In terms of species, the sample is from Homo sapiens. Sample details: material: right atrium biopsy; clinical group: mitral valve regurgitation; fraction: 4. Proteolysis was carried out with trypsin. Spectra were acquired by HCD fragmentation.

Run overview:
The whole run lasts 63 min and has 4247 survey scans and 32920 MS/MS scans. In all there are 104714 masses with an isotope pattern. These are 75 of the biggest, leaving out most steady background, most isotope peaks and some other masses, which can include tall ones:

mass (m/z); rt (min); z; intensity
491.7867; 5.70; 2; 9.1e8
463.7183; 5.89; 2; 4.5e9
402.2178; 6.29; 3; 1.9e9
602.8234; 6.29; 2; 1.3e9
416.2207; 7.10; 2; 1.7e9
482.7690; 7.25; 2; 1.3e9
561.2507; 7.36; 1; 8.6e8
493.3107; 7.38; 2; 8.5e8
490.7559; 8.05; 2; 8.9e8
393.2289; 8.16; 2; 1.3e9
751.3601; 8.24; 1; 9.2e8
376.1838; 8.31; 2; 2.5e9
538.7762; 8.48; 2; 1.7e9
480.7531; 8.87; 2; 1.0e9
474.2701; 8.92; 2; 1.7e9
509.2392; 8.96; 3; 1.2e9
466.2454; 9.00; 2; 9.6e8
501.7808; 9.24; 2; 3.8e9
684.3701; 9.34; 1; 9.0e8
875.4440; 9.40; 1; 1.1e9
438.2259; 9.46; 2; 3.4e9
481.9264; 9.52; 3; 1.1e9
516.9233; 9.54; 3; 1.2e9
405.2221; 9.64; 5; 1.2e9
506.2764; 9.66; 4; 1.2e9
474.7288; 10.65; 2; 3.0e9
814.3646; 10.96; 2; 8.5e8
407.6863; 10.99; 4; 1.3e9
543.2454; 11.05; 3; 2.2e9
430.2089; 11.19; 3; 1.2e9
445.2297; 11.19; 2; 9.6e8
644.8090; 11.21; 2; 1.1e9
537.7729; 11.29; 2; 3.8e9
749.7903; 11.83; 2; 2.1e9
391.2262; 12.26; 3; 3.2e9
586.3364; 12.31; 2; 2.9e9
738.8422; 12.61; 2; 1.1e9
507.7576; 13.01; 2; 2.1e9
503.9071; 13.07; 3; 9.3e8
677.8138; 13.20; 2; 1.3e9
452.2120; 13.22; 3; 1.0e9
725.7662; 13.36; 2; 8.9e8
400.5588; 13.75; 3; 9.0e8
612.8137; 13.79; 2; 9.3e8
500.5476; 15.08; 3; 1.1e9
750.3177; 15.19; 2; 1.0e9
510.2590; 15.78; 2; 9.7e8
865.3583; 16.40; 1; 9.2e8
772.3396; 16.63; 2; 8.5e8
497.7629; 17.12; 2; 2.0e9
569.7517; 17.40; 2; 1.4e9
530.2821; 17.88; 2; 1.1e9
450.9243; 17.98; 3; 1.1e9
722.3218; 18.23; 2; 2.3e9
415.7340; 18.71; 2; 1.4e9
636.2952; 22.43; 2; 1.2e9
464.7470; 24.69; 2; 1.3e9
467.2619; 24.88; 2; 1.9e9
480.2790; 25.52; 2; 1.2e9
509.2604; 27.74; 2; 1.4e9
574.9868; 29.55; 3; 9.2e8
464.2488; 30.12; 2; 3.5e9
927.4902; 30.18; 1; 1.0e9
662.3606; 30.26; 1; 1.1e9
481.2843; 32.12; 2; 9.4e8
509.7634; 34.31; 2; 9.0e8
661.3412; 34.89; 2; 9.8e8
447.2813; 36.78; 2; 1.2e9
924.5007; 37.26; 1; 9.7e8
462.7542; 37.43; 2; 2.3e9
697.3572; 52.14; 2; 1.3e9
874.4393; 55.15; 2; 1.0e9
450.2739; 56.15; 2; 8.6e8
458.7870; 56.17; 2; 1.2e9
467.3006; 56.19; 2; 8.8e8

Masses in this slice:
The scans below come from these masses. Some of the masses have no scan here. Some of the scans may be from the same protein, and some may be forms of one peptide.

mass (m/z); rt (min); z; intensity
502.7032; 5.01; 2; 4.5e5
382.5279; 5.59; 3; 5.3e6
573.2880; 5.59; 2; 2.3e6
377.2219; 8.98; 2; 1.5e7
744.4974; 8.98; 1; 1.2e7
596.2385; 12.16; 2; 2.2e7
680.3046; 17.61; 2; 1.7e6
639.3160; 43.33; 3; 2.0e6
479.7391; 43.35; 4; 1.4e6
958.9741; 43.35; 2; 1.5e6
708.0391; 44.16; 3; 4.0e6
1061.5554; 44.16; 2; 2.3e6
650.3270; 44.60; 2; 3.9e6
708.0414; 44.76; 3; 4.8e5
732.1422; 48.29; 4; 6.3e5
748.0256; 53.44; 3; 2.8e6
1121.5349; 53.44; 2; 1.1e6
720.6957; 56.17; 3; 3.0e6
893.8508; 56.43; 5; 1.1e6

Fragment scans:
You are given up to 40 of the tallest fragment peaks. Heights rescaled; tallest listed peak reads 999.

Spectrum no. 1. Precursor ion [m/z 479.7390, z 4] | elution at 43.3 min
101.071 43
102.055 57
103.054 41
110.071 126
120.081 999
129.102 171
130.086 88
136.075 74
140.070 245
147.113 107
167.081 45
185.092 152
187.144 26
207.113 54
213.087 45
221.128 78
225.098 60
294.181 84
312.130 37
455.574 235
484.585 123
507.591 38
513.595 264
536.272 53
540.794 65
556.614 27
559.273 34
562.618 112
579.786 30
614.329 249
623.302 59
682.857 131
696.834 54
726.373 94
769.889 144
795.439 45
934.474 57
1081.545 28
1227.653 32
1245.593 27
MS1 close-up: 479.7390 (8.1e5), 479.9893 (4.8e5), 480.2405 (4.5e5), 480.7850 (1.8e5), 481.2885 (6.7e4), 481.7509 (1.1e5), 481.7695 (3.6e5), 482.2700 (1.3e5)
First choice: ETFSSHFERPYLQFK
Probability correct: 99%
Peak annotations: {"imm. F": 120.08, "y12^3": 513.60, "y9^2": 614.33, "y10^3": 455.57, "y1-18": 129.10, "y12^2": 769.89, "y10^2": 682.86, "imm. H": 110.07, "y11^3": 484.59, "y13^3": 562.62, "y1": 147.11, "y11^2": 726.37, "y1-17": 130.09, "y2": 294.18, "imm. Y": 136.08, "y8^2": 540.79, "internal SH": 225.10, "a1": 102.06, "b2-18": 213.09, "y6": 795.44, "imm. Q": 101.07, "internal SSH": 312.13, "y9": 1227.65}

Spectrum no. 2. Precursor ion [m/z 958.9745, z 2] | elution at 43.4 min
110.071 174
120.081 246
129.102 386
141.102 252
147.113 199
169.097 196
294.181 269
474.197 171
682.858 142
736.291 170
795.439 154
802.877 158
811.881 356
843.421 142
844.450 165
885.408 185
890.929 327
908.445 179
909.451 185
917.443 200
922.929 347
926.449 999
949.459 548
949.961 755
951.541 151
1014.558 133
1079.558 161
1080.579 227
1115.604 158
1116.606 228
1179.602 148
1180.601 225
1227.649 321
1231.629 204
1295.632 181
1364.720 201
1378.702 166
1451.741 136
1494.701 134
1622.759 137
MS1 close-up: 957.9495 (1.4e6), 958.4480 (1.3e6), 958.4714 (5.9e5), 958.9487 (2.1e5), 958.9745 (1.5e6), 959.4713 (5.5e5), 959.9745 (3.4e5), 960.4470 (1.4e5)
First choice: ETFSSHFERPYLQFK picked at isotope +1
Probability correct: 99%
Peak annotations: {"precursor-17^2": 949.96, "precursor-18^2": 949.46, "y1-18": 129.10, "b13^2": 811.88, "y9": 1227.65, "y2": 294.18, "imm. F": 120.08, "y8": 1080.58, "y10": 1364.72, "y1": 147.11, "b14^2": 885.41, "imm. H": 110.07, "b8-18^2": 474.20, "b13-18^2": 802.88, "y6": 795.44, "y7": 951.54, "y10^2": 682.86, "y13^2": 843.42, "b13": 1622.76, "y11": 1451.74, "b12": 1494.70}

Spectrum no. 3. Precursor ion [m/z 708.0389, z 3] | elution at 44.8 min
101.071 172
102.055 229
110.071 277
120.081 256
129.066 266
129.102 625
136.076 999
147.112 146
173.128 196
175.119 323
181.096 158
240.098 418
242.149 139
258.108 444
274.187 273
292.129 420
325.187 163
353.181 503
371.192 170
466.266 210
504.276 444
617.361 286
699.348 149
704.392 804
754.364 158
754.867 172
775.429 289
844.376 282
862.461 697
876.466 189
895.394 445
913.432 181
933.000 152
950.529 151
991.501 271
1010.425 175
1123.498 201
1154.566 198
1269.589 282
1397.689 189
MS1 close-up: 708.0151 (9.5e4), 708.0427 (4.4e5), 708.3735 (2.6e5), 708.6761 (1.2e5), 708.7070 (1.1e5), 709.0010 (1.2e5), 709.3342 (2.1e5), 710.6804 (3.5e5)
First choice: EQILLQKDYESASLTEVR
Probability correct: 99%
Peak annotations: {"imm. Y": 136.08, "y6": 704.39, "y8": 862.46, "b3-18": 353.18, "y4": 504.28, "b2": 258.11, "b2-18": 240.10, "y1": 175.12, "y7": 775.43, "y5": 617.36, "y11": 1269.59, "y2": 274.19, "y9": 991.50, "a1": 102.06, "b4-18": 466.27, "y10": 1154.57, "y12": 1397.69, "y15^2": 876.47, "y13-17^2": 754.87, "imm. Q": 101.07, "b3": 371.19, "y13-18^2": 754.36, "y16^2": 933.00, "b8-18": 950.53, "y12^2": 699.35, "internal QI": 242.15}

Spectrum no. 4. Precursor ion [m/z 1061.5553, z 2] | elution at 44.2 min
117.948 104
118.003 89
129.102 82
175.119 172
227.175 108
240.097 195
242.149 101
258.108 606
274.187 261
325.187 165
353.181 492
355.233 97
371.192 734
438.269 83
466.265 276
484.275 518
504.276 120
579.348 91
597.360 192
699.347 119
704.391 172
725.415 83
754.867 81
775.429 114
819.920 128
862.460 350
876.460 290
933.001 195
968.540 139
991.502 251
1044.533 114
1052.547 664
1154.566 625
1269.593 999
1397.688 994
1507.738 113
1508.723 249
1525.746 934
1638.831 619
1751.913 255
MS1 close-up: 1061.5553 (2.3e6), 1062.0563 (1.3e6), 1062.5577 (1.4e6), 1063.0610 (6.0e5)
Same neutral mass as scan 3, in a different charge state. Shared peaks include scan 3's y8, y9, y10, y11, y12, y12^2, y15^2 and y16^2.
First choice: EQILLQKDYESASLTEVR
Probability correct: 99%
Peak annotations: {"y11": 1269.59, "y12": 1397.69, "y13": 1525.75, "b3": 371.19, "precursor-18^2": 1052.55, "y10": 1154.57, "y14": 1638.83, "b2": 258.11, "b4": 484.28, "b3-18": 353.18, "y8": 862.46, "y15^2": 876.46, "b4-18": 466.27, "y2": 274.19, "y15": 1751.91, "y9": 991.50, "y13-17": 1508.72, "y16^2": 933.00, "b2-18": 240.10, "b5": 597.36, "y1": 175.12, "y6": 704.39, "b8": 968.54, "y14^2": 819.92, "y4": 504.28, "y12^2": 699.35, "y7": 775.43, "y13-18": 1507.74, "internal IL": 227.18, "internal QI": 242.15, "internal QIL": 355.23, "b5-18": 579.35, "b6": 725.42, "y13-17^2": 754.87}

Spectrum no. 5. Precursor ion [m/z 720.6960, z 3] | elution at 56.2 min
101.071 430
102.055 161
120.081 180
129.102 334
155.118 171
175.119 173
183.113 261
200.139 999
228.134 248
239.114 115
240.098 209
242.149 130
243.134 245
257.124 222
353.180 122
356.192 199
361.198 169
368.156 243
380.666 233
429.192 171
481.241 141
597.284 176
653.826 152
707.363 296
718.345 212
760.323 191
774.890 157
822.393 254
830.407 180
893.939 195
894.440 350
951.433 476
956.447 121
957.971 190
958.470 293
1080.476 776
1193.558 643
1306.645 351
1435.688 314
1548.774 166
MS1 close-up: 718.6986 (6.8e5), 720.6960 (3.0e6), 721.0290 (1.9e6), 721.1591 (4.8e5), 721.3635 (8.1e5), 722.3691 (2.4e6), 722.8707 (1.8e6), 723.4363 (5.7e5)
First choice: NLQQQLELLEEDSMKWR
Probability correct: 99%
Peak annotations: {"a2": 200.14, "y8": 1080.48, "y9": 1193.56, "y7": 951.43, "imm. Q": 101.07, "y10": 1306.65, "y14-17^2": 894.44, "y11": 1435.69, "y5": 707.36, "y15-17^2": 958.47, "y6": 822.39, "b2": 228.13, "internal LE": 243.13, "internal QQ": 257.12, "y11^2": 718.35, "b3": 356.19, "y14-18^2": 893.94, "y15-18^2": 957.97, "y13-17^2": 830.41, "y9^2": 597.28, "y1": 175.12, "y2": 361.20, "y12": 1548.77, "imm. E": 102.06, "y12^2": 774.89, "y10^2": 653.83, "internal LQ": 242.15}

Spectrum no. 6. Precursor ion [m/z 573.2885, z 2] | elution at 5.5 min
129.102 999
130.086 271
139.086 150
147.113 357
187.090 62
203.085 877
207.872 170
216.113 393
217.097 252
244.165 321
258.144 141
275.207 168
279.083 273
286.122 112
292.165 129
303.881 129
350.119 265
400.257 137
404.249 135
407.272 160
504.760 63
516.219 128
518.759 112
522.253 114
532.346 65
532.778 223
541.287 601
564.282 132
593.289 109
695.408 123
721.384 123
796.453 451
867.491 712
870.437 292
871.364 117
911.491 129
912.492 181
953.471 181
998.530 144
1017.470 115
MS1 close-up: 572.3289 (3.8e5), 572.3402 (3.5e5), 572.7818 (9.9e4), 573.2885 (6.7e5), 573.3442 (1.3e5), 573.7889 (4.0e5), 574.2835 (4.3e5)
First choice: M(+15.99)MATYKEKK
Probability correct: 95%
Peak annotations: {"y1-18": 129.10, "y7": 867.49, "precursor-64^2": 541.29, "y6": 796.45, "y1": 147.11, "b2": 279.08, "y1-17": 130.09, "b3": 350.12, "y2": 275.21, "y8": 998.53, "y3": 404.25, "precursor-18^2": 564.28, "y5": 695.41, "b7": 871.36, "internal TYKE": 522.25, "b3-64": 286.12, "y4": 532.35}

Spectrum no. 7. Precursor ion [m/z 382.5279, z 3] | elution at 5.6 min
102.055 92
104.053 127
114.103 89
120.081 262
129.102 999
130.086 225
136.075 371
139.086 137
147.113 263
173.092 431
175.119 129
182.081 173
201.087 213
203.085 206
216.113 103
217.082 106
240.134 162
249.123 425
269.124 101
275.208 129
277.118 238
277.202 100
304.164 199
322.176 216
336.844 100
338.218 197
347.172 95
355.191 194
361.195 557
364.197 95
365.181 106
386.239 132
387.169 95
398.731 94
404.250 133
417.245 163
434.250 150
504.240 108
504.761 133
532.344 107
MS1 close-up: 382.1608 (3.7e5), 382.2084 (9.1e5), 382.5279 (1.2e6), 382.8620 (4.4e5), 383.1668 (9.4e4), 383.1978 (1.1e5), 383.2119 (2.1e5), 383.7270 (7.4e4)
Same neutral mass as scan 6, in a different charge state and at about the same time. Shared peaks include scan 6's y1, y2, y3 and y4.
First choice: M(+15.99)MATYKEKK
Probability correct: 75%
Runners-up: MM(+15.99)ATYKEKK - 25%
Peak annotations (top candidate): {"y1-18": 129.10, "precursor-64^3": 361.20, "imm. Y": 136.08, "y1": 147.11, "y1-17": 130.09, "y7^2": 434.25, "y3": 404.25, "y3-18": 386.24, "y2": 275.21, "imm. M": 104.05, "y4": 532.34, "b4-64": 387.17, "y6^2": 398.73, "imm. E": 102.06}

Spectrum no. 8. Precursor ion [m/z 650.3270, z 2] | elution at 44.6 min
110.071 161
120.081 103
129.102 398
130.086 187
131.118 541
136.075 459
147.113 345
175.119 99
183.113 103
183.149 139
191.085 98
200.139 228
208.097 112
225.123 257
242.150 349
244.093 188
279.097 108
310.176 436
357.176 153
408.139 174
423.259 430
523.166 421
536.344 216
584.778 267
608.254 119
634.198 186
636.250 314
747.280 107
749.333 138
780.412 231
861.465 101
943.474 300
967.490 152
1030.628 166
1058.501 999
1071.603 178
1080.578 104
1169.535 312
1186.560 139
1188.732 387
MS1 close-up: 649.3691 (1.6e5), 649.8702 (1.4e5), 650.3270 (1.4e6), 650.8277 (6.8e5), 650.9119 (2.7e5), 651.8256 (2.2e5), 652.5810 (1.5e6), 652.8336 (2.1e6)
First choice: IQDYEDILYK
Probability correct: 99%
Peak annotations: {"y8": 1058.50, "imm. Y": 136.08, "y2": 310.18, "y3": 423.26, "internal DYED": 523.17, "y1-18": 129.10, "b2": 242.15, "y1": 147.11, "y9-17": 1169.54, "y7": 943.47, "y9-18^2": 584.78, "b2-17": 225.12, "y6": 780.41, "y4": 536.34, "internal QD": 244.09, "y1-17": 130.09, "internal DYE": 408.14, "b3": 357.18, "y9": 1186.56, "internal DY": 279.10, "b6-17": 747.28}

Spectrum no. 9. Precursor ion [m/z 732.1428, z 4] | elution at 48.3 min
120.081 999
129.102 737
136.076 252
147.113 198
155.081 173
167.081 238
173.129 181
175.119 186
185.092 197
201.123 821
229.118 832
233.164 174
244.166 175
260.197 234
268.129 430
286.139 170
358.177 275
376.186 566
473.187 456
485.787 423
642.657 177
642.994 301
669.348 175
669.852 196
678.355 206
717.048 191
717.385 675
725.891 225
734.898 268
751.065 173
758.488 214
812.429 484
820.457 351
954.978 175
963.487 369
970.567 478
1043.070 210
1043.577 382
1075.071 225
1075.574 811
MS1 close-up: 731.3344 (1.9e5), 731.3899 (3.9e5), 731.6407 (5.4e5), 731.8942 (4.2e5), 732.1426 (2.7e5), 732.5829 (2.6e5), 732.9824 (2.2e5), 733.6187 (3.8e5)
First choice: EVFLPSTPGLGM(+15.99)HVEVKDPDGKVVLSR picked at isotope +3
Probability correct: 35%
Runners-up: EVFLPSTP(+15.99)GLGMHVEVKDPDGKVVLSR picked at isotope +3 - 20%
Peak annotations (top candidate): {"imm. F": 120.08, "b2": 229.12, "a2": 201.12, "y20^2 isotope": 1075.57, "y20^3 isotope": 717.39, "b3": 376.19, "y9": 970.57, "internal PST-18": 268.13, "y9^2": 485.79, "y20-64^2 isotope": 1043.58, "b3-18": 358.18, "y20^2": 1075.07, "y7": 758.49, "y20-64^2": 1043.07, "y20^3": 717.05, "y1": 175.12, "internal PST": 286.14}

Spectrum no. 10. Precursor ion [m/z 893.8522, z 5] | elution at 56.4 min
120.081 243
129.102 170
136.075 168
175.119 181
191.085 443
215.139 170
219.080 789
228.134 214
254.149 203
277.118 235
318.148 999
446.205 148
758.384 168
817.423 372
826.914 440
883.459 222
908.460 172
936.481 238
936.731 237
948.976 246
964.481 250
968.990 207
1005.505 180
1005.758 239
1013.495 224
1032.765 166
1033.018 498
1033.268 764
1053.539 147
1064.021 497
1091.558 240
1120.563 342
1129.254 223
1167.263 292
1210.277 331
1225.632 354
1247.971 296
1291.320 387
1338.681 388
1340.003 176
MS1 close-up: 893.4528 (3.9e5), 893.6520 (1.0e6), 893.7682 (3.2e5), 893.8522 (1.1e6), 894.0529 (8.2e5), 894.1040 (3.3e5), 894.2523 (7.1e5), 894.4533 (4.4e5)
First choice: M(+15.99)AVQFELEDLNLRPDPEPLLTEMIHEAAYRENTVGLHR picked at isotope +2
Probability correct: 85%
Peak annotations: {"b3": 318.15, "b2": 219.08, "y18^2": 1064.02, "a2": 191.09, "y14^2": 826.91, "y23^2": 1338.68, "y21^3": 817.42, "y21^2": 1225.63, "y19^2": 1120.56, "y31^3": 1210.28, "y32^3": 1247.97, "y30^3": 1167.26, "y16^2": 948.98, "imm. F": 120.08, "internal FE": 277.12, "y17^2": 1013.50, "y15^2": 883.46, "internal VQ": 228.13, "b3-64": 254.15, "y1": 175.12, "y34^3": 1340.00, "y8-17": 908.46, "internal LT": 215.14, "imm. Y": 136.08, "y13^2": 758.38, "b4": 446.21}

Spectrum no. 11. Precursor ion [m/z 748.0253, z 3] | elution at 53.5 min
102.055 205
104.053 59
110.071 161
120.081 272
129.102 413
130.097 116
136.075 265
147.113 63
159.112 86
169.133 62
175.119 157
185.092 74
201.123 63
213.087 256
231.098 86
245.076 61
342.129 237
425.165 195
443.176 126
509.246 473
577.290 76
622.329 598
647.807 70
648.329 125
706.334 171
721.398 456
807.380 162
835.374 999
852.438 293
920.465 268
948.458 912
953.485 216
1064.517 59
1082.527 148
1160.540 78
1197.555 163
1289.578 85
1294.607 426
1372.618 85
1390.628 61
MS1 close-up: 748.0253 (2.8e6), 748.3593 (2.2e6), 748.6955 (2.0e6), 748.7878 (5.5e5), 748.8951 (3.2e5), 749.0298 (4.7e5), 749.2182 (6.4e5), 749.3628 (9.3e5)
First choice: RC(+57.02)FIEEIPDETMVIGNYR
Probability correct: 99%
Peak annotations: {"b6": 835.37, "b7": 948.46, "y5": 622.33, "y4": 509.25, "y6": 721.40, "y11": 1294.61, "y7": 852.44, "imm. F": 120.08, "a7": 920.47, "imm. Y": 136.08, "internal PD": 213.09, "internal PDE": 342.13, "y8": 953.49, "imm. E": 102.06, "b5": 706.33, "y10": 1197.56, "a6": 807.38, "y1": 175.12, "y9": 1082.53, "internal PDET": 443.18, "internal ET": 231.10, "b10": 1289.58, "b11-18": 1372.62, "b9": 1160.54, "b4": 577.29, "internal PD-28": 185.09, "y11^2": 647.81, "b11": 1390.63, "internal DE": 245.08, "imm. M": 104.05, "y9-18": 1064.52}

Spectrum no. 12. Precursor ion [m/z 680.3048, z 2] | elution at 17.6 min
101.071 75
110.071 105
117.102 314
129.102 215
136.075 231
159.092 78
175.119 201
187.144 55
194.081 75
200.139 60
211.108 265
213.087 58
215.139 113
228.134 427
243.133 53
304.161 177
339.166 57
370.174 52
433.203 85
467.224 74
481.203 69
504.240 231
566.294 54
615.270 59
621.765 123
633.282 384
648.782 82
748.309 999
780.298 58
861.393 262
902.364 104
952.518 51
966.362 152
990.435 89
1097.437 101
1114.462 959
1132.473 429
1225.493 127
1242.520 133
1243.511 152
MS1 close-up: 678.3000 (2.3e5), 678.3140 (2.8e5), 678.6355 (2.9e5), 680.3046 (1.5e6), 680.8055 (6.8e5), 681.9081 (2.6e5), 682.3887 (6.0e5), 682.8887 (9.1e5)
First choice: no reliable match

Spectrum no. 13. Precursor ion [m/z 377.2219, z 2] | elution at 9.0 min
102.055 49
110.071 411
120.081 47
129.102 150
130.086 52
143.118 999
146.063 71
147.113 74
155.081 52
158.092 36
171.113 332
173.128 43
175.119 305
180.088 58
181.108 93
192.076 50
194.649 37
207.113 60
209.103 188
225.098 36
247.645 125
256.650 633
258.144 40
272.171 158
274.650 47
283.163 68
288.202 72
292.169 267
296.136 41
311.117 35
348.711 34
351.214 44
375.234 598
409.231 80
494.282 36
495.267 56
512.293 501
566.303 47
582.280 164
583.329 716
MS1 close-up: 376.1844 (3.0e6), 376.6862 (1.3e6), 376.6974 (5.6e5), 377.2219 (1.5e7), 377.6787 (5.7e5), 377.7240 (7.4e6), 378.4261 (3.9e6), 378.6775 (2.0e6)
First choice: GLAHSIR
Probability correct: 99%
Peak annotations: {"a2": 143.12, "y5": 583.33, "y4^2": 256.65, "y3": 375.23, "y4": 512.29, "imm. H": 110.07, "b2": 171.11, "y1": 175.12, "y5^2": 292.17, "internal AH": 209.10, "y4-18^2": 247.65, "internal AH-28": 181.11, "y2": 288.20, "y5-18^2": 283.16, "y4-17": 495.27, "y5-17": 566.30, "internal AHS": 296.14, "y1-17": 158.09, "y4-18": 494.28, "internal HS": 225.10, "y6^2": 348.71}

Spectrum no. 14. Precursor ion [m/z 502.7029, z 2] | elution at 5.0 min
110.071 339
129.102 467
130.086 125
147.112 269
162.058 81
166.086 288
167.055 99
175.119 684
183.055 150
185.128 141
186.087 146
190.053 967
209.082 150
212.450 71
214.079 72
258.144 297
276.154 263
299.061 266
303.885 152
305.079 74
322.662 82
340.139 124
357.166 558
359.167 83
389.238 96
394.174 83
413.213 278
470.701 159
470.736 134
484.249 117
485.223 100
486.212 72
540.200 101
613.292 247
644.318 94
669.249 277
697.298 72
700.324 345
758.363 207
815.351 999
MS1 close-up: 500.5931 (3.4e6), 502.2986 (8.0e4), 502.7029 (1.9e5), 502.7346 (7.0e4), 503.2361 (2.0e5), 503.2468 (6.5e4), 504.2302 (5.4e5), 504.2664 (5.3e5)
First choice: (+42.01)-M(+15.99)DSEAHEK
Probability correct: 99%
Peak annotations: {"y7": 815.35, "b1": 190.05, "y1-18": 129.10, "y6": 700.32, "imm. H": 110.07, "y2-18": 258.14, "y3": 413.21, "y1": 147.11, "y2": 276.15, "y5": 613.29, "precursor-64^2": 470.70, "y1-17": 130.09, "y4": 484.25, "a1": 162.06, "b2": 305.08}

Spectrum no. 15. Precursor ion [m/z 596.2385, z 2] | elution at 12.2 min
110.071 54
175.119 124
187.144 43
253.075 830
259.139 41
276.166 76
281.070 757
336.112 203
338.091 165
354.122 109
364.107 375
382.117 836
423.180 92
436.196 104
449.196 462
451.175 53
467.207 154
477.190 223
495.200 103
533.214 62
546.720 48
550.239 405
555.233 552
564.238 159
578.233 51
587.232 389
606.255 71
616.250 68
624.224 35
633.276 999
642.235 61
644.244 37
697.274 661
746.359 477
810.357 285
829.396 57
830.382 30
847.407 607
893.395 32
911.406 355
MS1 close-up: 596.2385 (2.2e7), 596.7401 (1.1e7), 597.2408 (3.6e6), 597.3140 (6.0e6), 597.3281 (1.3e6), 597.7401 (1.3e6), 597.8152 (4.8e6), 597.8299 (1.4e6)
First choice: C(+39.99)HTIM(+15.99)NC(+57.02)TR
Probability correct: 75%
Peak annotations: {"y5-64": 633.28, "b3": 382.12, "a2": 253.08, "b2": 281.07, "y5": 697.27, "y7-64": 847.41, "y6-64": 746.36, "y4": 550.24, "precursor-18^2": 587.23, "b3-18": 364.11, "y7": 911.41, "y6": 810.36, "b4-18": 477.19, "precursor-64^2": 564.24, "a4": 467.21, "y1": 175.12, "a3": 354.12, "y3": 436.20, "b4": 495.20, "y2": 276.17, "y4-17": 533.21, "b5": 642.24, "imm. H": 110.07, "y2-17": 259.14, "b5-18": 624.22, "y7-18": 893.40}

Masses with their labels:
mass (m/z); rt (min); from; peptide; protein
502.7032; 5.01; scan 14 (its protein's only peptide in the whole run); (+42.01)-M(+15.99)DSEAHEK; SLC25A51 (rests on one peptide)
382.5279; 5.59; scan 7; M(+15.99)MATYKEKK (site uncertain); SDHB
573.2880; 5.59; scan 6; M(+15.99)MATYKEKK; SDHB
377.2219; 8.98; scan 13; GLAHSIR; GSTM2
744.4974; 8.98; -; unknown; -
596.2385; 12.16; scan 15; C(+39.99)HTIM(+15.99)NC(+57.02)TR (uncertain); SDHB, if the peptide is right
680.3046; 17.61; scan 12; unknown; -
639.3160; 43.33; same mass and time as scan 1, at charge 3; ETFSSHFERPYLQFK; CCDC141
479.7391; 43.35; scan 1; ETFSSHFERPYLQFK; CCDC141
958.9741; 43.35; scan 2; ETFSSHFERPYLQFK picked at isotope +1; CCDC141
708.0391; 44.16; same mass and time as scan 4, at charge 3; EQILLQKDYESASLTEVR; ACTN2
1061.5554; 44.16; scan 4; EQILLQKDYESASLTEVR; ACTN2
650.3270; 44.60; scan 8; IQDYEDILYK; CCDC141
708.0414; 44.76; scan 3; EQILLQKDYESASLTEVR; ACTN2
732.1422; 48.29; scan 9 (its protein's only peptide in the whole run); EVFLPSTPGLGM(+15.99)HVEVKDPDGKVVLSR picked at isotope +3 (only a guess); TMED4, if the peptide is right (rests on one peptide)
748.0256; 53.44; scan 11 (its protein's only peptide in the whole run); RC(+57.02)FIEEIPDETMVIGNYR; TMED4 (rests on one peptide)
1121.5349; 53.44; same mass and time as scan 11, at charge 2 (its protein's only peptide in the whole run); RC(+57.02)FIEEIPDETMVIGNYR; TMED4 (rests on one peptide)
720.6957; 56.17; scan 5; NLQQQLELLEEDSMKWR; CCDC141
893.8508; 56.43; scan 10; M(+15.99)AVQFELEDLNLRPDPEPLLTEMIHEAAYRENTVGLHR picked at isotope +2; PMPCA

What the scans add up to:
- Scans 1, 2, 5 and 8: 3 peptides of Coiled-coil domain-containing protein 141 (CCDC141, Q6ZP82). These scans cover residues 779-788, 867-883 and 1281-1295 of its 1530 residues.